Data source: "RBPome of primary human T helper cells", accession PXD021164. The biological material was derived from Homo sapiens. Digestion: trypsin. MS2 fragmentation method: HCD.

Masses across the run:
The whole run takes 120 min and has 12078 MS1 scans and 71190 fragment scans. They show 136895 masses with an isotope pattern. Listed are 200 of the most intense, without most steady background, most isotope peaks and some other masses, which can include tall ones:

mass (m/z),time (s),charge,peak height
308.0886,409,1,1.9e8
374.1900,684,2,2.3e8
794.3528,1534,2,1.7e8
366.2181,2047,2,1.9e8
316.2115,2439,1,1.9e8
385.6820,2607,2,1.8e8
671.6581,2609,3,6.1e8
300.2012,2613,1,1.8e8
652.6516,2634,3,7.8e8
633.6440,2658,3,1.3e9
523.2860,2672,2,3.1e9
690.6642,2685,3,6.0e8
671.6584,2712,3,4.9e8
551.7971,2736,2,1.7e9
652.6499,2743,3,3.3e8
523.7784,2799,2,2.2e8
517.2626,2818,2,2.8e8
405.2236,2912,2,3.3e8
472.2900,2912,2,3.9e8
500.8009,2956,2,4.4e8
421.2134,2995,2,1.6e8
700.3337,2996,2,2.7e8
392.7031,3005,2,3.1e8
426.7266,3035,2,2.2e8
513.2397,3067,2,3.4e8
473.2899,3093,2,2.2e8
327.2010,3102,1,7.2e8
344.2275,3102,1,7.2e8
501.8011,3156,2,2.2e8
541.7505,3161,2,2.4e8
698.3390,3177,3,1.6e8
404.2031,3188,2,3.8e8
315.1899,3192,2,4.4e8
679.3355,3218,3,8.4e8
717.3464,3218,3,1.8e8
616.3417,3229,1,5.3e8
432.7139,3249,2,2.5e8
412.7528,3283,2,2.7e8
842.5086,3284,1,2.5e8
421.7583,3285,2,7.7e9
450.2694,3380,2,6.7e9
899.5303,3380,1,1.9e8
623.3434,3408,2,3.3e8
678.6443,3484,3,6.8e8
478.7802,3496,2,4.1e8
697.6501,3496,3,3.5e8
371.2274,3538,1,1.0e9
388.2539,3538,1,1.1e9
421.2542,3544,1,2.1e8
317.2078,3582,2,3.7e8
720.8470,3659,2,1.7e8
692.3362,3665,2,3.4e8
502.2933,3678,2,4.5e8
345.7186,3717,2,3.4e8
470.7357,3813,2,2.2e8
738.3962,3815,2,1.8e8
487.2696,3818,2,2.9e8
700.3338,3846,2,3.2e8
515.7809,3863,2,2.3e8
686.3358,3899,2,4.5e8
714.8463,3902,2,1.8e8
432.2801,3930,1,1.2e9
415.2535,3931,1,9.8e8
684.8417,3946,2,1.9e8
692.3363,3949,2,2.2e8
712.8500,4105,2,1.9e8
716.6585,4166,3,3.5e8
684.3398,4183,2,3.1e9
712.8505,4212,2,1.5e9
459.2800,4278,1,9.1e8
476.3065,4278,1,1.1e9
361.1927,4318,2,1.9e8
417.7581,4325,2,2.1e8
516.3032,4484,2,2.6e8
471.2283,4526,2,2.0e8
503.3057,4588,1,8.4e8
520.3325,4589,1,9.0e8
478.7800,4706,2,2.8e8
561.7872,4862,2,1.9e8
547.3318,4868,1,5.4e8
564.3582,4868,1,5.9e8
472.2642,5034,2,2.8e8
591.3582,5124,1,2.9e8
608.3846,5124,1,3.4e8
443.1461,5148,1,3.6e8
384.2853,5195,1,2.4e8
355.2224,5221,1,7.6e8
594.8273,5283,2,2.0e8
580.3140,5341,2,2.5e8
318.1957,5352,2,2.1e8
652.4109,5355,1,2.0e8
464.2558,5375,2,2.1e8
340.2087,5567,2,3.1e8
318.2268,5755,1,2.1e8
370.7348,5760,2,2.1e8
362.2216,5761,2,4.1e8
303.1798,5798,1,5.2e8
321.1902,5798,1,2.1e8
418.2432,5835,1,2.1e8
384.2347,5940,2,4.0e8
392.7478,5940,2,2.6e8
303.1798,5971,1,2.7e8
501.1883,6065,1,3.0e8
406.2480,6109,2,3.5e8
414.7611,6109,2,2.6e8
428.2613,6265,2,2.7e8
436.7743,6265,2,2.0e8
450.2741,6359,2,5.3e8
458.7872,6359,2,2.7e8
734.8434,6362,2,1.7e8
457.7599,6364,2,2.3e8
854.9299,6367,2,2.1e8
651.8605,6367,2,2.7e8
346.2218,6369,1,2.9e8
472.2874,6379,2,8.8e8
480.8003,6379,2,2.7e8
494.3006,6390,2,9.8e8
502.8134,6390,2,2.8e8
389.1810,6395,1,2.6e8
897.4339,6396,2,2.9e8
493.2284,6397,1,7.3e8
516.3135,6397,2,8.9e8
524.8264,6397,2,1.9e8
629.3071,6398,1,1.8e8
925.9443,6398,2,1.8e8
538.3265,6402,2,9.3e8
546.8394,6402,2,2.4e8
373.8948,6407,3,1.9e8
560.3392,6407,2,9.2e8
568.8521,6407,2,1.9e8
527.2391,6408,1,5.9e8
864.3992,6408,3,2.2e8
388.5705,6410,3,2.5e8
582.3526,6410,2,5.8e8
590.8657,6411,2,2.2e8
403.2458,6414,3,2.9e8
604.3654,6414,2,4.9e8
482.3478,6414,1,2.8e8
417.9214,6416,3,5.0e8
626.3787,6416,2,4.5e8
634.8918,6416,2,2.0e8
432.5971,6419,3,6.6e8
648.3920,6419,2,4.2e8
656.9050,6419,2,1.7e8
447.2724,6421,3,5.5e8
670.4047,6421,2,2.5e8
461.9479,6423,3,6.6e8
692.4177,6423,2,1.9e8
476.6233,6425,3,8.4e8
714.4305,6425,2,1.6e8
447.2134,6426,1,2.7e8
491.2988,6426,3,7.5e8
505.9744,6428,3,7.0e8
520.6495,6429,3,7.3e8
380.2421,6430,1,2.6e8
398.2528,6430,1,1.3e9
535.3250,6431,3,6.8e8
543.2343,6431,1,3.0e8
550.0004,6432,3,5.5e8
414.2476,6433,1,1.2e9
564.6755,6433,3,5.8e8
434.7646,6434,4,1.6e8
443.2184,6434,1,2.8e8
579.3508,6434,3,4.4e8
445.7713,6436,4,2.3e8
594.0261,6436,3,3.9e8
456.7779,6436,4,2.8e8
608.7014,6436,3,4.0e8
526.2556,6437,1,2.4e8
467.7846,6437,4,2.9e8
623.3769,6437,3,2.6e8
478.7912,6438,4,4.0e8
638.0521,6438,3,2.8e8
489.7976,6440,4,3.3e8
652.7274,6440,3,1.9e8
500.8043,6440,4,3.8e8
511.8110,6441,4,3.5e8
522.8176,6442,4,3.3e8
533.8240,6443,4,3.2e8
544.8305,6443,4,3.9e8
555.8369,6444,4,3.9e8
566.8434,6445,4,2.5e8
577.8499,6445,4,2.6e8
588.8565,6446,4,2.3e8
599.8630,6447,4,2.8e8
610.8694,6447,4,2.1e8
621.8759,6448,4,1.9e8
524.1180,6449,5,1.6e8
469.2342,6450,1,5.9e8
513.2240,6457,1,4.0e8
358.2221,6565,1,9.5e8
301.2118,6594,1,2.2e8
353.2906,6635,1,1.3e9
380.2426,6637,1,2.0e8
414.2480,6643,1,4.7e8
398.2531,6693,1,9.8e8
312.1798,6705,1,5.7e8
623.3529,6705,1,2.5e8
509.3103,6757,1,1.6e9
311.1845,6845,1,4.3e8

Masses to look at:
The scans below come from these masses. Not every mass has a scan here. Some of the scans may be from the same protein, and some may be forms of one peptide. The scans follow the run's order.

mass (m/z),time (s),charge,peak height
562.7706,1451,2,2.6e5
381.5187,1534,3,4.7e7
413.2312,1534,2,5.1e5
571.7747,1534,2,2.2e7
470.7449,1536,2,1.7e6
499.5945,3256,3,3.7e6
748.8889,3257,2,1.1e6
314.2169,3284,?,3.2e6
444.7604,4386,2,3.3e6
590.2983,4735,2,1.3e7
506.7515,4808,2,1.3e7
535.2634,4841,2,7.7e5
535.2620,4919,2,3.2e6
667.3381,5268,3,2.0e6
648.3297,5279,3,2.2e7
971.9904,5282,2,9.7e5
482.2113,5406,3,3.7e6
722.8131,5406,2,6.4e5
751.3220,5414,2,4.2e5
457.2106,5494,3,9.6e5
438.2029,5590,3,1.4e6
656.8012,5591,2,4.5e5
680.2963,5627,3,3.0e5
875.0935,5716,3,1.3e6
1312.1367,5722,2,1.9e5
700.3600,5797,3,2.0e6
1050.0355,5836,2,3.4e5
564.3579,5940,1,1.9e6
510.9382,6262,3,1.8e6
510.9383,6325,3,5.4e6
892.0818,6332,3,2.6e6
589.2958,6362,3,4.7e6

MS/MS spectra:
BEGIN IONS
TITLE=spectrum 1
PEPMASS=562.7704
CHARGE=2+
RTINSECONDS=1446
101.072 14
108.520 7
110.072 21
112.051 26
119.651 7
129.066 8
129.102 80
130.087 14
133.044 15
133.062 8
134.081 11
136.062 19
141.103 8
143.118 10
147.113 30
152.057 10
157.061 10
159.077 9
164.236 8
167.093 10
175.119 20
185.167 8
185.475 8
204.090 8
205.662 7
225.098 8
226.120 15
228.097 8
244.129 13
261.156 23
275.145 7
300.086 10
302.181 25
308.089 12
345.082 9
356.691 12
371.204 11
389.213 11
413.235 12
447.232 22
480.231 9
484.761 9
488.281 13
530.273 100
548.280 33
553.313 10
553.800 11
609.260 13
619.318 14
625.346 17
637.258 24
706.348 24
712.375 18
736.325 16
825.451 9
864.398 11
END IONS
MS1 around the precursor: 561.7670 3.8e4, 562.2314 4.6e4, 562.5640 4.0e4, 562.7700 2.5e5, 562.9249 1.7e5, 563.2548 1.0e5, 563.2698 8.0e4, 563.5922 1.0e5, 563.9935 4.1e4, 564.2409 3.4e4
Peak labels:
mz,ion
147.113,y1 +K
261.156,y2 +N
389.213,y3 +Q
488.281,y4 +V
625.346,y5 +H
712.375,y6 +S
356.691,y6(2+)
825.451,y7 +L
413.235,y7(2+)
300.086,b3 +D[Dehydrated]SD
637.258,b6 +LSH
736.325,b7 +V
864.398,b8 +Q
129.102,y1-H2O
130.087,y1-NH3
244.129,y2-NH3
371.204,y3-H2O
157.061,a2
609.260,a6
101.072,imm Q
110.072,imm H
First choice: D[Dehydrated]SDLSHVQNK (confidence 0.40); or DSD[Dehydrated]LSHVQNK (confidence 0.40); or DS[Dehydrated]DLSHVQNK (confidence 0.10)
These differ only in where the modification sits.

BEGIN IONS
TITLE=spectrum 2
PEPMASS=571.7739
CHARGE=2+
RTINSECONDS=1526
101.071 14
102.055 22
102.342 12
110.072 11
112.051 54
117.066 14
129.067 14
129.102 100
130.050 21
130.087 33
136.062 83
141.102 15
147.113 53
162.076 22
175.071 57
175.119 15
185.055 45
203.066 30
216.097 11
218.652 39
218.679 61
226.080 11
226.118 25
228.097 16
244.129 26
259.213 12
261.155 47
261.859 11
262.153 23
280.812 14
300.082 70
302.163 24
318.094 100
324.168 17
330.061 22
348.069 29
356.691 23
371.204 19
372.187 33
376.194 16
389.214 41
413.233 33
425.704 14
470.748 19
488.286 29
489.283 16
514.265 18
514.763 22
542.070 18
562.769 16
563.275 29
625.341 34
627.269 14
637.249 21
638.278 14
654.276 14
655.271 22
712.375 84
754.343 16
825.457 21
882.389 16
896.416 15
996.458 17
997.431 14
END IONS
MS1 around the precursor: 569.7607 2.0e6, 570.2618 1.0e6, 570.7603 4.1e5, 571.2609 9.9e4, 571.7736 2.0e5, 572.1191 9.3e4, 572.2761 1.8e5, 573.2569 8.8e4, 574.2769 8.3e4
Peak labels:
mz,ion
147.113,y1 +K
261.155,y2 +N
389.214,y3 +Q
488.286,y4 +V
625.341,y5 +H
712.375,y6 +S
356.691,y6(2+)
825.457,y7 +L
413.233,y7(2+)
470.748,y8(2+) +D
514.265,y9(2+) +S
203.066,b2 +DS
318.094,b3 +D
655.271,b6 +LSH
754.343,b7 +V
882.389,b8 +Q
996.458,b9 +N
129.102,y1-H2O
130.087,y1-NH3
244.129,y2-NH3
371.204,y3-H2O
372.187,y3-NH3
185.055,b2-H2O
300.082,b3-H2O
637.249,b6-H2O
175.071,a2
562.769,precursor-H2O(2+)
324.168,internal-SHV
101.071,imm Q
110.072,imm H
514.763,y9(2+) 13C
First choice: DSDLSHVQNK (confidence 0.99)

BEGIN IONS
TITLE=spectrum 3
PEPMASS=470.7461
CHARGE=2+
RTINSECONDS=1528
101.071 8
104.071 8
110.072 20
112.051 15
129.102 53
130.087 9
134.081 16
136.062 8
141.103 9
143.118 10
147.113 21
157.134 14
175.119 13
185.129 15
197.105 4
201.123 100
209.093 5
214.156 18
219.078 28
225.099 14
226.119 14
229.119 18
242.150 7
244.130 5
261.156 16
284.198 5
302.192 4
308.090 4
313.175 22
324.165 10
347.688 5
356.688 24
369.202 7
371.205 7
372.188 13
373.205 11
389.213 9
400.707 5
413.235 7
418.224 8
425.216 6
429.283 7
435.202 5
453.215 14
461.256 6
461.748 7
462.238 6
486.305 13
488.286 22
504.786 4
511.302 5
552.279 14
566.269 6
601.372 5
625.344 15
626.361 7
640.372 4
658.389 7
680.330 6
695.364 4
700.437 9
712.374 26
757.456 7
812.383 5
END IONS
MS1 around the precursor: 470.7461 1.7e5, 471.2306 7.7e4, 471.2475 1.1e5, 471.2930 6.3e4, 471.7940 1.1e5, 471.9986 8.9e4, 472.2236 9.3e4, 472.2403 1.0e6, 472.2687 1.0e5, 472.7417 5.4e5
Against scan 2, the neutral mass is about 202.06 Da lighter. Recurring here: scan 2's y1, y2, y3, y4, y5, y6, y6(2+) and y7(2+). Moved by the same mass: that scan's b6 to 453.215 (b4 here), b7 to 552.279 (b5 here), b8 to 680.330 (b6 here).
Peak labels:
mz,ion
147.113,y1 +K
261.156,y2 +N
389.213,y3 +Q
488.286,y4 +V
625.344,y5 +H
313.175,y5(2+)
712.374,y6 +S
356.688,y6(2+)
413.235,y7(2+) +L
229.119,b2 +DL
453.215,b4 +SH
552.279,b5 +V
680.330,b6 +Q
129.102,y1-H2O
130.087,y1-NH3
244.130,y2-NH3
371.205,y3-H2O
372.188,y3-NH3
347.688,y6-H2O(2+)
435.202,b4-H2O
201.123,a2
425.216,a4
461.748,precursor-H2O(2+)
462.238,precursor-NH3(2+)
197.105,internal-SH-CO
225.099,internal-SH
324.165,internal-SHV
101.071,imm Q
110.072,imm H
First choice: DLSHVQNK (confidence 0.99)

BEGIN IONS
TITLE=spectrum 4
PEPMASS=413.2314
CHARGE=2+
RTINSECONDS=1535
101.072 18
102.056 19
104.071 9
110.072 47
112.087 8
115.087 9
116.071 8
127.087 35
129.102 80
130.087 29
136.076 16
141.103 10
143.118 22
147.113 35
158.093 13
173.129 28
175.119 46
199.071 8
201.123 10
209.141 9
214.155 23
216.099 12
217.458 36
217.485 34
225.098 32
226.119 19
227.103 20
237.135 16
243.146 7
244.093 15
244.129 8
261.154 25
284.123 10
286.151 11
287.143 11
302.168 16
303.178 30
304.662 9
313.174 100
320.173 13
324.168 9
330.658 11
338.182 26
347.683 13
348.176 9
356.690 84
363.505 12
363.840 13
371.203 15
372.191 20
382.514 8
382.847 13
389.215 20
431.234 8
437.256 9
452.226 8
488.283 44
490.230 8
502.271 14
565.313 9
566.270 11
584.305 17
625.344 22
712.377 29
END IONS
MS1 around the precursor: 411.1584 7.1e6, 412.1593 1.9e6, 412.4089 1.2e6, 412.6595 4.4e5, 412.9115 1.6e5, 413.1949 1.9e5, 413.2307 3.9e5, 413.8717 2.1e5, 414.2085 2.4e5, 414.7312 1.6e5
Compared with scan 3, this peptide measures about 115.03 Da lighter. Recurring here: that scan's y1, y2, y3, y4, y5, y5(2+), y6 and y6(2+). Shifted by that mass: that scan's b4 to 338.182 (b3 here), b5 to 437.256 (b4 here), b6 to 565.313 (b5 here).
Peak labels:
mz,ion
147.113,y1 +K
261.154,y2 +N
389.215,y3 +Q
488.283,y4 +V
625.344,y5 +H
313.174,y5(2+)
712.377,y6 +S
356.690,y6(2+)
201.123,b2 +LS
338.182,b3 +H
437.256,b4 +V
565.313,b5 +Q
129.102,y1-H2O
130.087,y1-NH3
243.146,y2-H2O
244.129,y2-NH3
371.203,y3-H2O
372.191,y3-NH3
304.662,y5-NH3(2+)
347.683,y6-H2O(2+)
348.176,y6-NH3(2+)
320.173,b3-H2O
173.129,a2
209.141,internal-HV-CO
225.098,internal-SH
237.135,internal-HV
324.168,internal-SHV
452.226,internal-SHVQ
101.072,imm Q
110.072,imm H
First choice: LSHVQNK (confidence 0.99)

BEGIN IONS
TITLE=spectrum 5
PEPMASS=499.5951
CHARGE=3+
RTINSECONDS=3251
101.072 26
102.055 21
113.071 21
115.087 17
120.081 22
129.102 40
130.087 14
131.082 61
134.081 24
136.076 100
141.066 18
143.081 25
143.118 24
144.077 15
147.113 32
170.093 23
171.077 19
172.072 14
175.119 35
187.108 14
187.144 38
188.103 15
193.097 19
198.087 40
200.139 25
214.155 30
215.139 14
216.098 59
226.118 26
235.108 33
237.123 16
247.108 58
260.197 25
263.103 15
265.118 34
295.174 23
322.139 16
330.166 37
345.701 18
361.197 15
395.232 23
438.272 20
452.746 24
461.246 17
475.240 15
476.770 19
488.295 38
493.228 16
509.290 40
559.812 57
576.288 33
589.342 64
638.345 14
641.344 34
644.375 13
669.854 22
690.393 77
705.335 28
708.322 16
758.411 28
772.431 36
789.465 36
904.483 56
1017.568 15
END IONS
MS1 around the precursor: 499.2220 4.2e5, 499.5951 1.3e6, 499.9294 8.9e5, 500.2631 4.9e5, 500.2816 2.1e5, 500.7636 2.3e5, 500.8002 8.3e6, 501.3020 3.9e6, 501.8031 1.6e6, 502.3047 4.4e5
Peak labels:
mz,ion
147.113,y1 +K
488.295,y4 +GQR
589.342,y5 +T
295.174,y5(2+)
690.393,y6 +T
345.701,y6(2+)
789.465,y7 +V
395.232,y7(2+)
904.483,y8 +D
452.746,y8(2+)
1017.568,y9 +L
509.290,y9(2+)
559.812,y10(2+) +T
641.344,y11(2+) +Y
669.854,y12(2+) +G
216.098,b2 +[Carbamidomethyl]-TG
708.322,b6
129.102,y1-H2O
130.087,y1-NH3
772.431,y7-NH3
198.087,b2-H2O
131.082,a1
188.103,a2
187.144,internal-TL-CO
215.139,internal-TL
237.123,internal-YT-CO
247.108,internal-YT-H2O
265.118,internal-YT
322.139,internal-GYT
330.166,internal-TLD
493.228,internal-YTLD
101.072,imm Q
136.076,imm Y
First choice: [Carbamidomethyl]-TGYTLDVTTGQRK (confidence 0.85); or anything else (confidence 0.15)

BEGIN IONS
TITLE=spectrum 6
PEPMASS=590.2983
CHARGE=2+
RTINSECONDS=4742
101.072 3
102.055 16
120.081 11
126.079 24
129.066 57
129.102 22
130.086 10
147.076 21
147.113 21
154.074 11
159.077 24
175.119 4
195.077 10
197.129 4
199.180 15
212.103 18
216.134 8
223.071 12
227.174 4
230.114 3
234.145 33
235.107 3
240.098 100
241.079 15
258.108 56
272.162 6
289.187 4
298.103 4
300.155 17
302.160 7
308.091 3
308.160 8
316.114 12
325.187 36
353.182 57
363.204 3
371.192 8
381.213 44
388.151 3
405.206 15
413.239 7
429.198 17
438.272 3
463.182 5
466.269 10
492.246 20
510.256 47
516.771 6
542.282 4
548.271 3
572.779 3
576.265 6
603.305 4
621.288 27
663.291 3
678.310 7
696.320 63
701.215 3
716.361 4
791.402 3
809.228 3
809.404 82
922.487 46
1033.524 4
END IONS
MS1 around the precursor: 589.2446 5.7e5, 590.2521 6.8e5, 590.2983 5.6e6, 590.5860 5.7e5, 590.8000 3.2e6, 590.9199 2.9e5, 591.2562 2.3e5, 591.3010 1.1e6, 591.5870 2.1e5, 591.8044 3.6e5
Peak labels:
mz,ion
147.113,y1 +K
234.145,y2 +S
381.213,y3 +F
510.256,y4 +E
696.320,y5 +E[Carbamidomethyl]
809.404,y6 +L
405.206,y6(2+)
922.487,y7 +I
258.108,b2 +EQ
371.192,b3 +I
129.102,y1-H2O
130.086,y1-NH3
216.134,y2-H2O
363.204,y3-H2O
492.246,y4-H2O
678.310,y5-H2O
1033.524,y8-NH3
516.771,y8-H2O(2+)
240.098,b2-H2O
241.079,b2-NH3
353.182,b3-H2O
466.269,b4-H2O
102.055,a1
230.114,a2
199.180,internal-IL-CO
227.174,internal-IL
235.107,internal-FS
272.162,internal-LE[Carbamidomethyl]-CO
298.103,internal-E[Carbamidomethyl]E-H2O
300.155,internal-LE[Carbamidomethyl]
316.114,internal-E[Carbamidomethyl]E
413.239,internal-ILE[Carbamidomethyl]
429.198,internal-LE[Carbamidomethyl]E
463.182,internal-E[Carbamidomethyl]EF
542.282,internal-ILE[Carbamidomethyl]E
576.265,internal-LE[Carbamidomethyl]EF
101.072,imm Q
120.081,imm F
First choice: EQILE[Carbamidomethyl]EFSK (confidence 0.75); or anything else (confidence 0.25)

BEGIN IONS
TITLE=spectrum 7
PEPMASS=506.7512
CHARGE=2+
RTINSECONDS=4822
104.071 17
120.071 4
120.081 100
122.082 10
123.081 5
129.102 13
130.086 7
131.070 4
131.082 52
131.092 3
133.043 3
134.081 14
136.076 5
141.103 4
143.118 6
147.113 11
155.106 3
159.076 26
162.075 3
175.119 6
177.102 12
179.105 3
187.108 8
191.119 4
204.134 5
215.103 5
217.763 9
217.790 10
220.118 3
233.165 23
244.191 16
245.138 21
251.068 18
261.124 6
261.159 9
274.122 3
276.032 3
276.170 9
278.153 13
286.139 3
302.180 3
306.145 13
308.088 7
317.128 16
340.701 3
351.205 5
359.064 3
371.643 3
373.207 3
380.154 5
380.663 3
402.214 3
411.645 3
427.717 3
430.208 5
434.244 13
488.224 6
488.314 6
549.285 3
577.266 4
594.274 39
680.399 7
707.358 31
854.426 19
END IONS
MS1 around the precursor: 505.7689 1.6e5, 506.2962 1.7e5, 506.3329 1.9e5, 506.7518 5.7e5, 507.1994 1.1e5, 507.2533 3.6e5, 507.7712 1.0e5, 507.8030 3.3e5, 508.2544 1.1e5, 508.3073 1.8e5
Peak labels:
mz,ion
147.113,y1 +K
278.153,y2 +M
434.244,y4 +GV
594.274,y5 +C[Carbamidomethyl]
707.358,y6 +L
854.426,y7 +F
427.717,y7(2+)
159.076,b2 +SA
306.145,b3 +F
129.102,y1-H2O
130.086,y1-NH3
261.124,y2-NH3
131.082,a2
233.165,internal-FL-CO
261.159,internal-FL
274.122,internal-LC[Carbamidomethyl]
317.128,internal-C[Carbamidomethyl]GV
430.208,internal-LC[Carbamidomethyl]GV
120.081,imm F
133.043,imm C(cam)
First choice: SAFLC[Carbamidomethyl]GVMK (confidence 0.99)

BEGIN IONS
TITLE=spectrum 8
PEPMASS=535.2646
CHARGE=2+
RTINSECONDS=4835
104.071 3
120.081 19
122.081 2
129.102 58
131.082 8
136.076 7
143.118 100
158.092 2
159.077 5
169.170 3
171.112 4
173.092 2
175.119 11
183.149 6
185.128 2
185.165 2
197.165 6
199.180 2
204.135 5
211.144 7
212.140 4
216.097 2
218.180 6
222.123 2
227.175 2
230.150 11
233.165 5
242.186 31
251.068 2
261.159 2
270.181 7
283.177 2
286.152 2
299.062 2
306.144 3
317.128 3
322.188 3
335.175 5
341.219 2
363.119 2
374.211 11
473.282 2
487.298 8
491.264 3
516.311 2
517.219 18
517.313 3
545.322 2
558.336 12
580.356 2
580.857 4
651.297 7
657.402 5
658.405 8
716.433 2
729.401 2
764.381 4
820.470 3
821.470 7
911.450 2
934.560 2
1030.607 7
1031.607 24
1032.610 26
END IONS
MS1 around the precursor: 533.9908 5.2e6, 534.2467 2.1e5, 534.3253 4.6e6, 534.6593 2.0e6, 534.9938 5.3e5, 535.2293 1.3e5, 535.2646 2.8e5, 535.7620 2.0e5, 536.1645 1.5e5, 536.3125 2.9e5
Peak labels:
mz,ion
335.175,y2 +M[Carbamidomethyl]K
491.264,y4 +GV
651.297,y5 +C[Carbamidomethyl]
764.381,y6 +L
911.450,y7 +F
159.077,b2 +SA
306.144,b3 +F
129.102,y1-H2O
131.082,a2
120.081,imm F
First choice: SAFLC[Carbamidomethyl]GVM[Carbamidomethyl]K (confidence 0.35); or anything else (confidence 0.65)

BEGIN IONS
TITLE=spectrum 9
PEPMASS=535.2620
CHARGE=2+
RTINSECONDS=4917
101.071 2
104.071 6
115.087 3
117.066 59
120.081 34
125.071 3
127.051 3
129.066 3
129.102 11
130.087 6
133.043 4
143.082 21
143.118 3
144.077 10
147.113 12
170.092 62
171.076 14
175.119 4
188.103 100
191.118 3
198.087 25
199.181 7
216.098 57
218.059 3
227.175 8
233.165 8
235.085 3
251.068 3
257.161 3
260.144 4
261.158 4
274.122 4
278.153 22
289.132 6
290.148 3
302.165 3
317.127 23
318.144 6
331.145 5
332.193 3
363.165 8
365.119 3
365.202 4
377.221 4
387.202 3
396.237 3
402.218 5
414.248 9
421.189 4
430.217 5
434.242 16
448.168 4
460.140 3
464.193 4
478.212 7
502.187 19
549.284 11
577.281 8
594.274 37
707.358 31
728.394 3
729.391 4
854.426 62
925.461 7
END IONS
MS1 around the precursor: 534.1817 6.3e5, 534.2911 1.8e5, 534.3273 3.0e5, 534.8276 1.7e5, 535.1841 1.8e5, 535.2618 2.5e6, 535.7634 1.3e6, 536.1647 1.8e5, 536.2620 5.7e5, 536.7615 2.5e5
Relative to scan 7, the neutral mass is about 57.02 Da heavier. Recurring here: scan 7's y1, y2, y4, y5, y6 and y7. Shifted by that mass: scan 7's b2 to 216.098, b3 to 363.165.
Peak labels:
mz,ion
147.113,y1 +K
278.153,y2 +M
377.221,y3 +V
434.242,y4 +G
594.274,y5 +C[Carbamidomethyl]
707.358,y6 +L
854.426,y7 +F
925.461,y8 +A
216.098,b2 +[Carbamidomethyl]-SA
363.165,b3 +F
129.102,y1-H2O
130.087,y1-NH3
260.144,y2-H2O
198.087,b2-H2O
117.066,a1
188.103,a2
218.059,internal-C[Carbamidomethyl]G
233.165,internal-FL-CO
261.158,internal-FL
274.122,internal-LC[Carbamidomethyl]
317.127,internal-C[Carbamidomethyl]GV
331.145,internal-LC[Carbamidomethyl]G
421.189,internal-FLC[Carbamidomethyl]
448.168,internal-C[Carbamidomethyl]GVM
478.212,internal-FLC[Carbamidomethyl]G
120.081,imm F
133.043,imm C(cam)
First choice: [Carbamidomethyl]-SAFLC[Carbamidomethyl]GVMK (confidence 0.85); or anything else (confidence 0.15)

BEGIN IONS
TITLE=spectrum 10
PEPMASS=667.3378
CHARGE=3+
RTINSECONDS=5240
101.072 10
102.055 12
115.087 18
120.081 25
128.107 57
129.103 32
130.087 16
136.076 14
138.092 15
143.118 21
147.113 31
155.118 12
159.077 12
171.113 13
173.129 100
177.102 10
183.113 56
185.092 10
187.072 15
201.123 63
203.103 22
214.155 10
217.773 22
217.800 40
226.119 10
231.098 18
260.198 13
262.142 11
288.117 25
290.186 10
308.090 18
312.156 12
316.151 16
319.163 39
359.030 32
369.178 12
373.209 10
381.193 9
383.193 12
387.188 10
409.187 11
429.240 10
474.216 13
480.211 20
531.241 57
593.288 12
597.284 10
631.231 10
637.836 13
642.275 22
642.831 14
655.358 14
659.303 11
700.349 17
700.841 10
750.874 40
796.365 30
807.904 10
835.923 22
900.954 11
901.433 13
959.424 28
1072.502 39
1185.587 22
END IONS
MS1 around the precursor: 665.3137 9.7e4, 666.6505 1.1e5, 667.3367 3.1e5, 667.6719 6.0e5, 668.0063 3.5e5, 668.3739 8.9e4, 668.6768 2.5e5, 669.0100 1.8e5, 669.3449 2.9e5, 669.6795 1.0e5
Peak labels:
mz,ion
147.113,y1 +K
319.163,y2 +D[Carbamidomethyl]
531.241,y4 +PD
659.303,y5 +Q
796.365,y6 +H
959.424,y7 +Y
480.211,y7(2+)
1072.502,y8 +L
1185.587,y9 +I
593.288,y9(2+)
642.831,y10(2+) +V
700.349,y11(2+) +D
750.874,y12(2+) +T
835.923,y14(2+) +GL
201.123,b2 +VT
387.188,b4 +EG
129.103,y1-H2O
130.087,y1-NH3
642.275,y5-NH3
183.113,b2-H2O
312.156,b3-H2O
369.178,b4-H2O
173.129,a2
143.118,internal-GL-CO
159.077,internal-EG-CO
171.113,internal-GL
187.072,internal-EG
203.103,internal-TE-CO
226.119,internal-QP
231.098,internal-TE
288.117,internal-TEG
316.151,internal-TDV
101.072,imm Q
102.055,imm E
136.076,imm Y
First choice: VTEGLTDVILYHQPDD[Carbamidomethyl]K (confidence 0.55); or VTEGLTDVILYHQPD[Carbamidomethyl]DK (confidence 0.20); or anything else (confidence 0.25)
These differ only in where the modification sits.

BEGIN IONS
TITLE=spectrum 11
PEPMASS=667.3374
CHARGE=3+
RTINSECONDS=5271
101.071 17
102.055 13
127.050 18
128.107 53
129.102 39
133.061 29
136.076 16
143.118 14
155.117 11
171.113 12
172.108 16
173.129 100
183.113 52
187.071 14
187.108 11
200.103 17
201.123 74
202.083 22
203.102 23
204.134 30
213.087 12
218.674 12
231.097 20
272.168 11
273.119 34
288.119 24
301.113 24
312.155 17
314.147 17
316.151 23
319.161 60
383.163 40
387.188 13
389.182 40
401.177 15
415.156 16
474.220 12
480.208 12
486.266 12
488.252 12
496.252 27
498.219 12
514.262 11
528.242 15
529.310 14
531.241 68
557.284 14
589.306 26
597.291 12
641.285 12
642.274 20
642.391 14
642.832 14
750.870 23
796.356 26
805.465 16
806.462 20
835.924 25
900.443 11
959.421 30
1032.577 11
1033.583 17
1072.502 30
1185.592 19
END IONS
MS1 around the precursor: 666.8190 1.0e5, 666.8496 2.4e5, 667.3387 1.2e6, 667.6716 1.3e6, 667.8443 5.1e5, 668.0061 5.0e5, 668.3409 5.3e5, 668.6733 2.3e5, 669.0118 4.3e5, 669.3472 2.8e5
Peak labels:
mz,ion
204.134,y1 +K[Carbamidomethyl]
319.161,y2 +D
531.241,y4 +PD
796.356,y6 +HQ
959.421,y7 +Y
1072.502,y8 +L
1185.592,y9 +I
642.832,y10(2+) +V
750.870,y12(2+) +TD
835.924,y14(2+) +GL
900.443,y15(2+) +E
201.123,b2 +VT
387.188,b4 +EG
187.108,y1-NH3
641.285,y5-H2O
642.274,y5-NH3
528.242,y8-NH3(2+)
183.113,b2-H2O
312.155,b3-H2O
173.129,a2
143.118,internal-GL-CO
171.113,internal-GL
187.071,internal-EG
203.102,internal-TE-CO
213.087,internal-PD
231.097,internal-TE
288.119,internal-TEG
316.151,internal-TDV
101.071,imm Q
102.055,imm E
136.076,imm Y
First choice: VTEGLTDVILYHQPDDK[Carbamidomethyl] (confidence 0.45); or VTEGLTDVILYHQPDD[Carbamidomethyl]K (confidence 0.30); or anything else (confidence 0.25)
These differ only in where the modification sits.

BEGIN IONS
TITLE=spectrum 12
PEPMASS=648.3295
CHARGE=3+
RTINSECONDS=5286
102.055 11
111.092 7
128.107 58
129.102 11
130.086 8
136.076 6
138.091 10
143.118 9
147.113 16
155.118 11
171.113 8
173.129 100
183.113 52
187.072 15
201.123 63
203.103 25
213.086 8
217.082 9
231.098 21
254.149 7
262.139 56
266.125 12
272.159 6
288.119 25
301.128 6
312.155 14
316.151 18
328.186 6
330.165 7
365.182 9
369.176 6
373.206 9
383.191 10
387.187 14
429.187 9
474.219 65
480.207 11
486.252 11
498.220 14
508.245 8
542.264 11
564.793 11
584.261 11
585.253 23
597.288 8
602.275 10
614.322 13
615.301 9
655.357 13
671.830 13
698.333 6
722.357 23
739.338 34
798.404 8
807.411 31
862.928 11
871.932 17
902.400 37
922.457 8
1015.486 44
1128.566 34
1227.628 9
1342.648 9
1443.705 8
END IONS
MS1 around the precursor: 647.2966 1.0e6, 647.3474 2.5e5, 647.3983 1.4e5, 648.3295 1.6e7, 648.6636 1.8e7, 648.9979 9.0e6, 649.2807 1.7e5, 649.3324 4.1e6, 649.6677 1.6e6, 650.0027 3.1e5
Peak labels:
mz,ion
147.113,y1 +K
262.139,y2 +D
474.219,y4 +PD
602.275,y5 +Q
739.338,y6 +H
902.400,y7 +Y
1015.486,y8 +L
508.245,y8(2+)
1128.566,y9 +I
564.793,y9(2+)
1227.628,y10 +V
614.322,y10(2+)
671.830,y11(2+) +D
1443.705,y12 +T
722.357,y12(2+)
807.411,y14(2+) +GL
871.932,y15(2+) +E
922.457,y16(2+) +T
201.123,b2 +VT
330.165,b3 +E
387.187,b4 +G
129.102,y1-H2O
130.086,y1-NH3
584.261,y5-H2O
585.253,y5-NH3
798.404,y14-H2O(2+)
862.928,y15-H2O(2+)
183.113,b2-H2O
312.155,b3-H2O
369.176,b4-H2O
698.333,b7-H2O
173.129,a2
143.118,internal-GL-CO
171.113,internal-GL
187.072,internal-EG
203.103,internal-TE-CO
213.086,internal-PD
217.082,internal-TD
231.098,internal-TE
254.149,internal-GLT-H2O
266.125,internal-HQ
272.159,internal-GLT
288.119,internal-TEG
301.128,internal-YH
316.151,internal-TDV
328.186,internal-DVI
429.187,internal-YHQ
102.055,imm E
136.076,imm Y
First choice: VTEGLTDVILYHQPDDK (confidence 0.99)

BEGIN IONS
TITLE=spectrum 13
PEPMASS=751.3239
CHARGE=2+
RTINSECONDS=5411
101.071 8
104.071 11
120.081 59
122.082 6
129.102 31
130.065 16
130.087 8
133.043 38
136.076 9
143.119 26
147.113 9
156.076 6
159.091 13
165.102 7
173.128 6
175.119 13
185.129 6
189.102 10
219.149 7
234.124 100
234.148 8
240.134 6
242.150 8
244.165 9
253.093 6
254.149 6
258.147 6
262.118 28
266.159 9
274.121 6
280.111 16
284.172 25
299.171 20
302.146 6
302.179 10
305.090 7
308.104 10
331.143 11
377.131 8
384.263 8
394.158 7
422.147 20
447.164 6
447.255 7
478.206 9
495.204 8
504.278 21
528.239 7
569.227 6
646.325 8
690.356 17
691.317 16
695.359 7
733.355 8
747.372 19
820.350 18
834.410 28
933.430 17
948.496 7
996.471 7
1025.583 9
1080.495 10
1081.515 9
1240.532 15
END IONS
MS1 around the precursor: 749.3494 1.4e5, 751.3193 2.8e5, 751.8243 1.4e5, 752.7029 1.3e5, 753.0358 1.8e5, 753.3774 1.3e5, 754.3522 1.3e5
Peak labels:
mz,ion
147.113,y1 +K
284.172,y2 +H
528.239,y4 +ED
691.317,y5 +Y
820.350,y6 +E
933.430,y7 +L
1080.495,y8 +F
1240.532,y9 +C[Carbamidomethyl]
262.118,b2 +[Carbamidomethyl]-GF
422.147,b3 +C[Carbamidomethyl]
569.227,b4 +F
129.102,y1-H2O
130.087,y1-NH3
234.124,a2
394.158,a3
253.093,internal-DH
120.081,imm F
133.043,imm C(cam)
136.076,imm Y
First choice: [Carbamidomethyl]-GFC[Carbamidomethyl]FLEYEDHK (confidence 0.70); or anything else (confidence 0.30)

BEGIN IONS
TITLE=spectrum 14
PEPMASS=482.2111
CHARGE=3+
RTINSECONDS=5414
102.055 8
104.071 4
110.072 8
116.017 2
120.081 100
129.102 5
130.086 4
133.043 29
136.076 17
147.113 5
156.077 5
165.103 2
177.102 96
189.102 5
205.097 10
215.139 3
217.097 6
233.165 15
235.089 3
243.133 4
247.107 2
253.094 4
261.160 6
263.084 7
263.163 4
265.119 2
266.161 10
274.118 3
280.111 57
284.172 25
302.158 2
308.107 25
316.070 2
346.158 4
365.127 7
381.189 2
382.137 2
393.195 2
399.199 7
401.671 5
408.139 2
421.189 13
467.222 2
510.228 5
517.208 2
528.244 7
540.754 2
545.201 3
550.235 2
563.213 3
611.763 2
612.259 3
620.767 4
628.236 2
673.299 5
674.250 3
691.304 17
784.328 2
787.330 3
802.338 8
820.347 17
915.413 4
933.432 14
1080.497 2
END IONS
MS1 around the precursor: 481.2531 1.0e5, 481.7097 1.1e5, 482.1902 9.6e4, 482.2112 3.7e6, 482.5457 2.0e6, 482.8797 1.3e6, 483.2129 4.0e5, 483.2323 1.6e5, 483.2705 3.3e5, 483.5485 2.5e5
Peak labels:
mz,ion
147.113,y1 +K
284.172,y2 +H
399.199,y3 +D
528.244,y4 +E
691.304,y5 +Y
346.158,y5(2+)
820.347,y6 +E
933.432,y7 +L
467.222,y7(2+)
1080.497,y8 +F
540.754,y8(2+)
620.767,y9(2+) +C[Carbamidomethyl]
205.097,b2 +GF
365.127,b3 +C[Carbamidomethyl]
129.102,y1-H2O
130.086,y1-NH3
266.161,y2-H2O
381.189,y3-H2O
510.228,y4-H2O
673.299,y5-H2O
802.338,y6-H2O
401.671,y6-H2O(2+)
915.413,y7-H2O
611.763,y9-H2O(2+)
612.259,y9-NH3(2+)
177.102,a2
215.139,internal-LE-CO
233.165,internal-FL-CO
243.133,internal-LE
253.094,internal-DH
261.160,internal-FL
280.111,internal-FC[Carbamidomethyl]-CO
308.107,internal-FC[Carbamidomethyl]
382.137,internal-EDH
408.139,internal-YED
421.189,internal-C[Carbamidomethyl]FL
545.201,internal-YEDH
550.235,internal-C[Carbamidomethyl]FLE
102.055,imm E
110.072,imm H
120.081,imm F
133.043,imm C(cam)
136.076,imm Y
First choice: GFC[Carbamidomethyl]FLEYEDHK (confidence 0.99)

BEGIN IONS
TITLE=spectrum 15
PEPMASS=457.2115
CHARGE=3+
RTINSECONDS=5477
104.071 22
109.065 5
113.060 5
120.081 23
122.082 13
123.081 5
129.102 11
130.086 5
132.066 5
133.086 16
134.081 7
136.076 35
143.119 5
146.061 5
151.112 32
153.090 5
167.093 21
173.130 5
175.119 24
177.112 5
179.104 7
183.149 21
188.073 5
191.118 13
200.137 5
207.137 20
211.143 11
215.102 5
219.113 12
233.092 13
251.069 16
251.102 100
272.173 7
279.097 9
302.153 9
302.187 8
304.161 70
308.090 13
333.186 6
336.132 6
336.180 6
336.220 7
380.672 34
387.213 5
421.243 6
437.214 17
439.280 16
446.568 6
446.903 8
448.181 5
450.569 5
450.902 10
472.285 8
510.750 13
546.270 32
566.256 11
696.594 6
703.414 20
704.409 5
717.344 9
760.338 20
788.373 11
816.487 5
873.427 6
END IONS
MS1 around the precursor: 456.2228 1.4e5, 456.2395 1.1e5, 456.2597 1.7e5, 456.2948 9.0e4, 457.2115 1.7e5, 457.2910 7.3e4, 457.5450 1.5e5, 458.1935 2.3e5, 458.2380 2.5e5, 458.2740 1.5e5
Peak labels:
mz,ion
175.119,y1 +R
304.161,y2 +E
566.256,y4 +FD
760.338,y5 +H[Carbamidomethyl]
380.672,y5(2+)
873.427,y6 +I
437.214,y6(2+)
510.750,y7(2+) +F
546.270,y8(2+) +A
279.097,b2 +DY
251.102,a2
191.118,internal-AF-CO
219.113,internal-AF
120.081,imm F
136.076,imm Y
First choice: DYAFIH[Carbamidomethyl]FDER (confidence 0.75); or anything else (confidence 0.25)

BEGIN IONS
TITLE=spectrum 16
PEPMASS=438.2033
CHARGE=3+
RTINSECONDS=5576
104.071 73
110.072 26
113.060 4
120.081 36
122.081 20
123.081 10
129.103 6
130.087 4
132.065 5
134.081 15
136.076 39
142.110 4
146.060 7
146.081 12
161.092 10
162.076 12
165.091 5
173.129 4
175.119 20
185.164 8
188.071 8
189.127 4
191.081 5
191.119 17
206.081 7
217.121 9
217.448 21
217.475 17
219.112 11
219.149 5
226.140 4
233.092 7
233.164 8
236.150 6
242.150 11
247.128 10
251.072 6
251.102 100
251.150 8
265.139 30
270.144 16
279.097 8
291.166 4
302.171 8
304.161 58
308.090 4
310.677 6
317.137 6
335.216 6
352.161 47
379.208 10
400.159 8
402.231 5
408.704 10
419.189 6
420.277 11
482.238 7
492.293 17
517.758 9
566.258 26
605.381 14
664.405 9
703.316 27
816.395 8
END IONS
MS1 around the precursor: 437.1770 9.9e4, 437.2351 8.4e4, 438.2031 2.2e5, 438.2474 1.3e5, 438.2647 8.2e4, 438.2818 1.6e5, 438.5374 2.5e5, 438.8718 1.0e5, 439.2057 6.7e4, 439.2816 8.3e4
Peak labels:
mz,ion
175.119,y1 +R
304.161,y2 +E
419.189,y3 +D
566.258,y4 +F
703.316,y5 +H
352.161,y5(2+)
816.395,y6 +I
408.704,y6(2+)
482.238,y7(2+) +F
517.758,y8(2+) +A
279.097,b2 +DY
251.102,a2
191.119,internal-AF-CO
219.112,internal-AF
251.150,internal-IH
400.159,internal-HFD
110.072,imm H
120.081,imm F
136.076,imm Y
First choice: DYAFIHFDER (confidence 0.99)

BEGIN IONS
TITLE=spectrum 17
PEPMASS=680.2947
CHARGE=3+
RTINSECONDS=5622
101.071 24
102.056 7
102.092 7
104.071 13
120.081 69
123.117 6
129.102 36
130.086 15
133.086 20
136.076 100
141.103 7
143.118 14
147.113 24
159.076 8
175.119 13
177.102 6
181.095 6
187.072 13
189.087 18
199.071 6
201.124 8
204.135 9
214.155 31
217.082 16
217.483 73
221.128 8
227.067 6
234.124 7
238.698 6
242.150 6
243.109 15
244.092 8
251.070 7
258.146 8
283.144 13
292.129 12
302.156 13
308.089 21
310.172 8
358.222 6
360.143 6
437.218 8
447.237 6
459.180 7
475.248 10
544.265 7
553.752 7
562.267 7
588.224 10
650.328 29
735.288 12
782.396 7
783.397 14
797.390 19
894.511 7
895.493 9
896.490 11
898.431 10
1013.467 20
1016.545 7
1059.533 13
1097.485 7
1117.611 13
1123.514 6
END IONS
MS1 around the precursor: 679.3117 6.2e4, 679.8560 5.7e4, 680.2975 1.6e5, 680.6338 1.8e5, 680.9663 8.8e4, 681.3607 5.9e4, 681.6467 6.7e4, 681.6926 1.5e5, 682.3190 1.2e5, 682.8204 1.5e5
Peak labels:
mz,ion
147.113,y1 +K
650.328,y5
797.390,y6 +F
898.431,y7 +T
1013.467,y8 +D
217.082,b2 +SE
459.180,b4 +NQ
588.224,b5 +E
735.288,b6 +F
129.102,y1-H2O
130.086,y1-NH3
1123.514,y9-H2O
562.267,y9-H2O(2+)
199.071,b2-H2O
189.087,a2
101.071,imm Q
102.056,imm E
120.081,imm F
136.076,imm Y
First choice: SENQEFYQDTFGQQW[Trp->Kynurenin]K (confidence 0.85); or anything else (confidence 0.15)

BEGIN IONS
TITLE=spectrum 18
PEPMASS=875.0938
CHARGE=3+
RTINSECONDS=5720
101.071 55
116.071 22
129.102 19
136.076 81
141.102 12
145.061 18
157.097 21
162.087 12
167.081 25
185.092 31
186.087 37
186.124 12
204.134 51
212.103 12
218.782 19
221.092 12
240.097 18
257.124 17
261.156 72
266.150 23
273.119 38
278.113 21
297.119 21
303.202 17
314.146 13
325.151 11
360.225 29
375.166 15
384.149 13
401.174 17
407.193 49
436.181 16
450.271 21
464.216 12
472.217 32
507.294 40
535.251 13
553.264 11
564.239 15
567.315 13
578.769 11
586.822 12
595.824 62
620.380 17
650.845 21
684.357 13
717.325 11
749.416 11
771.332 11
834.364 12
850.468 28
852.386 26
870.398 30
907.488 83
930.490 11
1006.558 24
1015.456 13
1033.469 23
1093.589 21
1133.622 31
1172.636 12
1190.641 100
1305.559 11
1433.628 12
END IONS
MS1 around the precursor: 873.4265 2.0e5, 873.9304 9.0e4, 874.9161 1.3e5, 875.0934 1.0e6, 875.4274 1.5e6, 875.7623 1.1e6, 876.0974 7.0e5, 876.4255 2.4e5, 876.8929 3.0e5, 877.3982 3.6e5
Peak labels: -
First choice: unassigned

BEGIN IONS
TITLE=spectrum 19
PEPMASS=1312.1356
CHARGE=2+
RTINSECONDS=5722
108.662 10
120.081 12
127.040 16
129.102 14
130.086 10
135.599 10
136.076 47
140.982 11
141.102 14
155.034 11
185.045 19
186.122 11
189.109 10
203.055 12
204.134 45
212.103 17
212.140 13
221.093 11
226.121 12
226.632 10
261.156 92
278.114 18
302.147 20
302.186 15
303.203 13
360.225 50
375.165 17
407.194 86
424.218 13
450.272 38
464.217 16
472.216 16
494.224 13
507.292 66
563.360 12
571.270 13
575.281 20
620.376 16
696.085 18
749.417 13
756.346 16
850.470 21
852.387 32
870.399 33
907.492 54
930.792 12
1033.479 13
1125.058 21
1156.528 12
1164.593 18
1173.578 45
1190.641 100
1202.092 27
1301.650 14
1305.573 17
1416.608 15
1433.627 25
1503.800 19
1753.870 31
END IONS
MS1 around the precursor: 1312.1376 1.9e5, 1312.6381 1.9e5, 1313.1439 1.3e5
Peak labels:
mz,ion
204.134,y2 +GK
303.203,y3 +V
450.272,y4 +F
563.360,y5 +I
749.417,y6 +E[Carbamidomethyl]
850.470,y7 +T
907.492,y8 +G
1190.641,y11 +PSV
1503.800,y14 +GQQ
1753.870,y16 +YS
1125.058,y21(2+)
1173.578,y22(2+) +P
1202.092,y23(2+) +G
221.093,b2 +YG
278.114,b3 +G
375.165,b4 +P
472.216,b5 +P
870.399,b9
1033.479,b10 +Y
1305.573,b13 +SGQ
1433.627,b14 +Q
129.102,y1-H2O
130.086,y1-NH3
186.122,y2-H2O
1301.650,y12-NH3
1164.593,y22-H2O(2+)
852.387,b9-H2O
1416.608,b14-NH3
212.103,internal-GGP
407.194,internal-PPPD
494.224,internal-PPPDS
120.081,imm F
136.076,imm Y
First choice: YGGPPPDSVYSGQQPSVGTE[Carbamidomethyl]IFVGK (confidence 0.55); or anything else (confidence 0.45)

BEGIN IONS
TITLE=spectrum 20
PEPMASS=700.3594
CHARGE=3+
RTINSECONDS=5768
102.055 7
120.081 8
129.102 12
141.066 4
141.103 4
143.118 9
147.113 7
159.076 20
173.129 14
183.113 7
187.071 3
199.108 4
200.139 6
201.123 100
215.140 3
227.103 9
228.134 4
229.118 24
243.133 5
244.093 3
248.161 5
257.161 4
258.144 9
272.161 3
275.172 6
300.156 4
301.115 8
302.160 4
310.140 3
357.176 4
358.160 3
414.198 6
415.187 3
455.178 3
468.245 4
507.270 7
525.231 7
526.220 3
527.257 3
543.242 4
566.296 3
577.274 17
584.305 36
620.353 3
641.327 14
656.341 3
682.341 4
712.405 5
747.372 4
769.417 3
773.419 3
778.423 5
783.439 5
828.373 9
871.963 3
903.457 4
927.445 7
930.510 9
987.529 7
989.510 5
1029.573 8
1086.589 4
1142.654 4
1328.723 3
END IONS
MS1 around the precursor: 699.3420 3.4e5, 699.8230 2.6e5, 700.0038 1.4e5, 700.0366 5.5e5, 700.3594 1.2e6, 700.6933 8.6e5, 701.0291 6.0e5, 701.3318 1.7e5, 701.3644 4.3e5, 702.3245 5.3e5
Peak labels:
mz,ion
147.113,y1 +K
275.172,y2 +Q
584.305,y5 +PPD
712.405,y6 +K
783.439,y7 +A
930.510,y8 +F
1029.573,y9 +V
1142.654,y10 +I
1328.723,y11 +E[Carbamidomethyl]
778.423,y13(2+) +NI
229.118,b2 +DL
358.160,b3 +E
415.187,b4 +G
129.102,y1-H2O
257.161,y2-H2O
258.144,y2-NH3
566.296,y5-H2O
656.341,y11-NH3(2+)
769.417,y13-H2O(2+)
526.220,b5-H2O
201.123,a2
159.076,internal-EG-CO
187.071,internal-EG
200.139,internal-AK
215.140,internal-LE-CO
228.134,internal-NI
243.133,internal-LE
244.093,internal-EN
272.161,internal-IE[Carbamidomethyl]-CO
300.156,internal-IE[Carbamidomethyl]
301.115,internal-GEN
310.140,internal-PPD
357.176,internal-ENI
414.198,internal-NIE[Carbamidomethyl]
543.242,internal-ENIE[Carbamidomethyl]
102.055,imm E
120.081,imm F
First choice: DLEGENIE[Carbamidomethyl]IVFAKPPDQK (confidence 0.70); or anything else (confidence 0.30)

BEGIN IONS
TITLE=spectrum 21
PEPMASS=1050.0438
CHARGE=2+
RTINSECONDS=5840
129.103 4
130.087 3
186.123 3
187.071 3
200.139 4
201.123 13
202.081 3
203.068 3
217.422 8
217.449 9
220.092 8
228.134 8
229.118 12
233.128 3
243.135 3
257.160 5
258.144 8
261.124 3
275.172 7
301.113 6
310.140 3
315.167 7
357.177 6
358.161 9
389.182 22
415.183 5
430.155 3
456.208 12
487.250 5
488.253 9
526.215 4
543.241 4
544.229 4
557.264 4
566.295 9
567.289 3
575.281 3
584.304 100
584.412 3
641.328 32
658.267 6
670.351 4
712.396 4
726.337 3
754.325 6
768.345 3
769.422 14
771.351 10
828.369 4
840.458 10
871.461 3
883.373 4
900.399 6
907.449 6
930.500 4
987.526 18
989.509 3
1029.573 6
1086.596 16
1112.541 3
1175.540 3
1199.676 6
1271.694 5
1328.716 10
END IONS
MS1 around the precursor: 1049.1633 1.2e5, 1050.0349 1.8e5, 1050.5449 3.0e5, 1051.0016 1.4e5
Peak labels:
mz,ion
275.172,y2 +QK
487.250,y4 +PD
584.304,y5 +P
769.422,y6 +K[Carbamidomethyl]
840.458,y7 +A
987.526,y8 +F
1086.596,y9 +V
1199.676,y10 +I
1328.716,y11 +E
871.461,y15(2+)
229.118,b2 +DL
358.161,b3 +E
415.183,b4 +G
544.229,b5 +E
658.267,b6 +N
771.351,b7 +I
900.399,b8 +E
1112.541,b10 +IV
129.103,y1-H2O
130.087,y1-NH3
257.160,y2-H2O
258.144,y2-NH3
566.295,y5-H2O
712.396,y12-H2O(2+)
526.215,b5-H2O
754.325,b7-NH3
883.373,b8-NH3
201.123,a2
187.071,internal-EG
200.139,internal-NI-CO
228.134,internal-NI
243.135,internal-LE
301.113,internal-GEN
310.140,internal-PPD
357.177,internal-ENI
430.155,internal-EGEN
First choice: DLEGENIEIVFAK[Carbamidomethyl]PPDQK (confidence 0.40); or anything else (confidence 0.60)

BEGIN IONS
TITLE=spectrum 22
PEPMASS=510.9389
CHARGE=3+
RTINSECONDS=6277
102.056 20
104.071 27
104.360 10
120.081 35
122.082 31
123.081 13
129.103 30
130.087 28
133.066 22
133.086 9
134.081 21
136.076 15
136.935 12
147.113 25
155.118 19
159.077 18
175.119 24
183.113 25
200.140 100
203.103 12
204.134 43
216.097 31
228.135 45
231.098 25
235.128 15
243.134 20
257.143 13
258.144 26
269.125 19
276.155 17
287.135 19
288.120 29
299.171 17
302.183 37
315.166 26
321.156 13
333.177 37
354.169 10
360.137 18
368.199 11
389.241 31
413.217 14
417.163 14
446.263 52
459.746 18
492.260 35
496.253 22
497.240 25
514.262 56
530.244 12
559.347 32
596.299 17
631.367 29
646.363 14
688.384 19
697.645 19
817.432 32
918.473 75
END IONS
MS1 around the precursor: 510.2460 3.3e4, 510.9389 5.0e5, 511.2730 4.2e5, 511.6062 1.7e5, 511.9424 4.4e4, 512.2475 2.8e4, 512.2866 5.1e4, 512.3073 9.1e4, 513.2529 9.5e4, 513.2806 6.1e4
Peak labels:
mz,ion
147.113,y1 +K
333.177,y2 +E[Carbamidomethyl]
446.263,y3 +L
559.347,y4 +I
688.384,y5 +E
817.432,y6 +E
918.473,y7 +T
459.746,y7(2+)
228.135,b2 +NL
299.171,b3 +A
413.217,b4 +N
514.262,b5 +T
129.103,y1-H2O
130.087,y1-NH3
315.166,y2-H2O
496.253,b5-H2O
497.240,b5-NH3
596.299,b6-NH3
200.140,a2
203.103,internal-TE-CO
216.097,internal-NT
231.098,internal-TE
243.134,internal-EI
269.125,internal-ANT-H2O
287.135,internal-ANT
102.056,imm E
First choice: NLANTVTEEILE[Carbamidomethyl]K (confidence 0.70); or anything else (confidence 0.30)

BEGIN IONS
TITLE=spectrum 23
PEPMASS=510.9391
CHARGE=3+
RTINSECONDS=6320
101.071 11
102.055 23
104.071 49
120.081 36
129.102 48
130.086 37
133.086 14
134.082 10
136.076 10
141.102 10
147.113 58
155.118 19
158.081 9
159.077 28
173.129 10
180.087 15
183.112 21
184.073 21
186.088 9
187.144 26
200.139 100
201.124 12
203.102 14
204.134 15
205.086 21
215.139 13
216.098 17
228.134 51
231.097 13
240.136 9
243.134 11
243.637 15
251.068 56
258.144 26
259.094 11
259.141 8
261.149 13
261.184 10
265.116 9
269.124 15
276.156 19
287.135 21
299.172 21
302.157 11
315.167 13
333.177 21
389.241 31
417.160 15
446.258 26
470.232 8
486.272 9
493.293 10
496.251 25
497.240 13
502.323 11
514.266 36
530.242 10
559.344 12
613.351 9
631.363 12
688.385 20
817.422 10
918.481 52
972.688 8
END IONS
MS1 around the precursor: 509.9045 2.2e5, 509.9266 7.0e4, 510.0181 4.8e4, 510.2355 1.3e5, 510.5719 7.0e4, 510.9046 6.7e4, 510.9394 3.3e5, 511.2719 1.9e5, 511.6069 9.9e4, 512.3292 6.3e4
Peak labels:
mz,ion
147.113,y1 +K
276.156,y2 +E
389.241,y3 +L
502.323,y4 +I
631.363,y5 +E
817.422,y6 +E[Carbamidomethyl]
918.481,y7 +T
228.134,b2 +NL
299.172,b3 +A
514.266,b5 +NT
129.102,y1-H2O
130.086,y1-NH3
258.144,y2-H2O
613.351,y5-H2O
496.251,b5-H2O
497.240,b5-NH3
200.139,a2
269.124,internal-ANT-H2O
287.135,internal-ANT
315.167,internal-NTV
417.160,internal-TE[Carbamidomethyl]E
530.242,internal-TE[Carbamidomethyl]EI
102.055,imm E
First choice: NLANTVTE[Carbamidomethyl]EILEK (confidence 0.50); or NLANTVTEEILE[Carbamidomethyl]K (confidence 0.15); or NLANTVTEE[Carbamidomethyl]ILEK (confidence 0.10); or anything else (confidence 0.25)
These differ only in where the modification sits.

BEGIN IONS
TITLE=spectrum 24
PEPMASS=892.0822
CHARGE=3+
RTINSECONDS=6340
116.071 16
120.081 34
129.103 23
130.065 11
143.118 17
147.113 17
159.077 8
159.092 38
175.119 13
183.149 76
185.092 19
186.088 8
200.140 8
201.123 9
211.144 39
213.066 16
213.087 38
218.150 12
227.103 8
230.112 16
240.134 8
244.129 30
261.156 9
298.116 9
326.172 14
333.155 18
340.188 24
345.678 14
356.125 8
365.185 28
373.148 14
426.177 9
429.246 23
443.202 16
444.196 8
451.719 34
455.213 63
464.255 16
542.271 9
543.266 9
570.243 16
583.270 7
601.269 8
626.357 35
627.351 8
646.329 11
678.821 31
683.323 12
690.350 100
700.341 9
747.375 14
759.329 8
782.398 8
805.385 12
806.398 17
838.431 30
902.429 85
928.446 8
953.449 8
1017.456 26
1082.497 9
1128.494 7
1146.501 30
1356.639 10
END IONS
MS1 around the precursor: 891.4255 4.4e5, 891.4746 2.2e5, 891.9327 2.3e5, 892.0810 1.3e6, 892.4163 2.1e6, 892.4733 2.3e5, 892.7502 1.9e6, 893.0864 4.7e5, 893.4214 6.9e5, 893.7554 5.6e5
Peak labels:
mz,ion
147.113,y1 +K
218.150,y2 +A
365.185,y3 +M[Oxidation]
464.255,y4 +V
690.350,y6 +PE
345.678,y6(2+)
805.385,y7 +D
902.429,y8 +P
451.719,y8(2+)
1017.456,y9 +D
1146.501,y10 +E
1356.639,y12 +PI
678.821,y12(2+)
129.103,y1-H2O
200.140,y2-H2O
201.123,y2-NH3
838.431,y8-CH4SO
1082.497,y10-CH4SO
1128.494,y10-H2O
443.202,b4-H2O
542.271,b5-H2O
700.341,b7-H2O
928.446,b9-H2O
159.077,internal-GT
183.149,internal-PI-CO
185.092,internal-DP-CO
211.144,internal-PI
213.087,internal-DP
227.103,internal-PE
326.172,internal-DPI
340.188,internal-PIE
373.148,internal-WAD
455.213,internal-DPIE
159.092,imm W
First choice: VW[Trp->Kynurenin]GNVGTVEWADPIEDPDPEVM[Oxidation]AK (confidence 0.35); or anything else (confidence 0.65)

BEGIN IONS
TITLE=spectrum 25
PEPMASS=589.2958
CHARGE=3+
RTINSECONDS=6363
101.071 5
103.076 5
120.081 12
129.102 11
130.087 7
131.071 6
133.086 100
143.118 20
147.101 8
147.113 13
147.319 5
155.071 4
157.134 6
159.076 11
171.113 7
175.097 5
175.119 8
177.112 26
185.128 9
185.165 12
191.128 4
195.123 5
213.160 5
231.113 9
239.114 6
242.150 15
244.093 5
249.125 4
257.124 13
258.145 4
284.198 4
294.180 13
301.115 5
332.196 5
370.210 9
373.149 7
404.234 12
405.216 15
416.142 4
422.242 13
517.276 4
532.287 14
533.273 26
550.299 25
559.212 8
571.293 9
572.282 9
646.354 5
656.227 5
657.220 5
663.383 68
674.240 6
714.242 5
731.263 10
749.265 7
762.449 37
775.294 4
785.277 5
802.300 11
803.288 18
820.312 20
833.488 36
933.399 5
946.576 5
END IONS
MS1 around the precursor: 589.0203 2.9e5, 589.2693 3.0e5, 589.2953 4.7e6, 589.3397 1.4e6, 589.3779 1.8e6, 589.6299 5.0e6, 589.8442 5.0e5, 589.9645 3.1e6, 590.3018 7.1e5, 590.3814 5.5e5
Peak labels:
mz,ion
147.113,y1 +K
294.180,y2 +F
422.242,y3 +Q
550.299,y4 +Q
663.383,y5 +L
332.196,y5(2+)
762.449,y6 +V
833.488,y7 +A
946.576,y8 +L
749.265,b6
820.312,b7 +A
933.399,b8 +L
129.102,y1-H2O
130.087,y1-NH3
405.216,y3-NH3
532.287,y4-H2O
533.273,y4-NH3
646.354,y5-NH3
373.149,b3-H2O
559.212,b4-H2O
674.240,b5-H2O
731.263,b6-H2O
802.300,b7-H2O
803.288,b7-NH3
249.125,a2
143.118,internal-AV-CO
157.134,internal-AL-CO
171.113,internal-AV
185.128,internal-AL
185.165,internal-VL-CO
213.160,internal-VL
242.150,internal-LQ
244.093,internal-DGA
257.124,internal-QQ
284.198,internal-LAV
301.115,internal-NE[Carbamidomethyl]
370.210,internal-LQQ
416.142,internal-NE[Carbamidomethyl]D
517.276,internal-LQQF
101.071,imm Q
120.081,imm F
First choice: EFNE[Carbamidomethyl]DGALAVLQQFK (confidence 0.50); or [Carbamidomethyl]-EFNEDGALAVLQQFK (confidence 0.10); or EFNED[Carbamidomethyl]GALAVLQQFK (confidence 0.05); or E[Carbamidomethyl]FNEDGALAVLQQFK (confidence 0.05); or anything else (confidence 0.30)
These differ only in where the modification sits.

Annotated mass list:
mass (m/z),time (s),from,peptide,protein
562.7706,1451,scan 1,D[Dehydrated]SDLSHVQNK (site uncertain),SYNCRIP
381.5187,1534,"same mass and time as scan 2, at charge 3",DSDLSHVQNK,SYNCRIP
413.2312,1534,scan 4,LSHVQNK,SYNCRIP (or a close relative)
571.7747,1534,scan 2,DSDLSHVQNK,SYNCRIP
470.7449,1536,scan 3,DLSHVQNK,SYNCRIP (or a close relative)
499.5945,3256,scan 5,[Carbamidomethyl]-TGYTLDVTTGQRK,SYNCRIP (or a close relative)
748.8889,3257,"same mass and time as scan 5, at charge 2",[Carbamidomethyl]-TGYTLDVTTGQRK,SYNCRIP (or a close relative)
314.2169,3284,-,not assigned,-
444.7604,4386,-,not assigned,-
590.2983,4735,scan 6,EQILE[Carbamidomethyl]EFSK (uncertain),"SYNCRIP, if the peptide is right"
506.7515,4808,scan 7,SAFLC[Carbamidomethyl]GVMK,SYNCRIP (or a close relative)
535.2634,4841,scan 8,SAFLC[Carbamidomethyl]GVM[Carbamidomethyl]K (only a guess),"SYNCRIP (or a close relative), if the peptide is right"
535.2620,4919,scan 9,[Carbamidomethyl]-SAFLC[Carbamidomethyl]GVMK,SYNCRIP (or a close relative)
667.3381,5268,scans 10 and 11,VTEGLTDVILYHQPDD[Carbamidomethyl]K (uncertain),"SYNCRIP, if the peptide is right"
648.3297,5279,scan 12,VTEGLTDVILYHQPDDK,SYNCRIP
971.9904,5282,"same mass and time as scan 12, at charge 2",VTEGLTDVILYHQPDDK,SYNCRIP
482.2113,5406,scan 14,GFC[Carbamidomethyl]FLEYEDHK,SYNCRIP (or a close relative)
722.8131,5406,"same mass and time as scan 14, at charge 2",GFC[Carbamidomethyl]FLEYEDHK,SYNCRIP (or a close relative)
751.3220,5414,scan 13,[Carbamidomethyl]-GFC[Carbamidomethyl]FLEYEDHK (uncertain),"SYNCRIP (or a close relative), if the peptide is right"
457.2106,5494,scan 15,DYAFIH[Carbamidomethyl]FDER (uncertain),"SYNCRIP, if the peptide is right"
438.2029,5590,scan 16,DYAFIHFDER,SYNCRIP
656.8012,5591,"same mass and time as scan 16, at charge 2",DYAFIHFDER,SYNCRIP
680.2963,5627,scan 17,SENQEFYQDTFGQQW[Trp->Kynurenin]K,SYNCRIP
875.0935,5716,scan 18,not assigned,-
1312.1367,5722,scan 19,YGGPPPDSVYSGQQPSVGTE[Carbamidomethyl]IFVGK (uncertain),"SYNCRIP, if the peptide is right"
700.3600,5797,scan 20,DLEGENIE[Carbamidomethyl]IVFAKPPDQK (uncertain),"SYNCRIP, if the peptide is right"
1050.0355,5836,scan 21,DLEGENIEIVFAK[Carbamidomethyl]PPDQK (only a guess),"SYNCRIP, if the peptide is right"
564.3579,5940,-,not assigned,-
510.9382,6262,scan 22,NLANTVTEEILE[Carbamidomethyl]K (uncertain),"SYNCRIP, if the peptide is right"
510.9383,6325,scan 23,NLANTVTE[Carbamidomethyl]EILEK (only a guess),"SYNCRIP, if the peptide is right"
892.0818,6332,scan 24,VW[Trp->Kynurenin]GNVGTVEWADPIEDPDPEVM[Oxidation]AK (only a guess),"SYNCRIP, if the peptide is right"
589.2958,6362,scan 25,EFNE[Carbamidomethyl]DGALAVLQQFK (only a guess),"SYNCRIP, if the peptide is right"

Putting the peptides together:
- Scans 1, 2, 3, 4, 5, 7, 9, 12, 14, 16 and 17: 9 peptides of Heterogeneous nuclear ribonucleoprotein Q (SYNCRIP, O60506). These scans cover residues 82-100, 131-143, 266-282, 287-297, 372-381 and 608-623 of its 623 residues. 5 of the peptides could also come from a close relative. Scans 6, 8, 10, 11, 13, 15, 19, 20, 21, 22, 23, 24 and 25 may belong here too.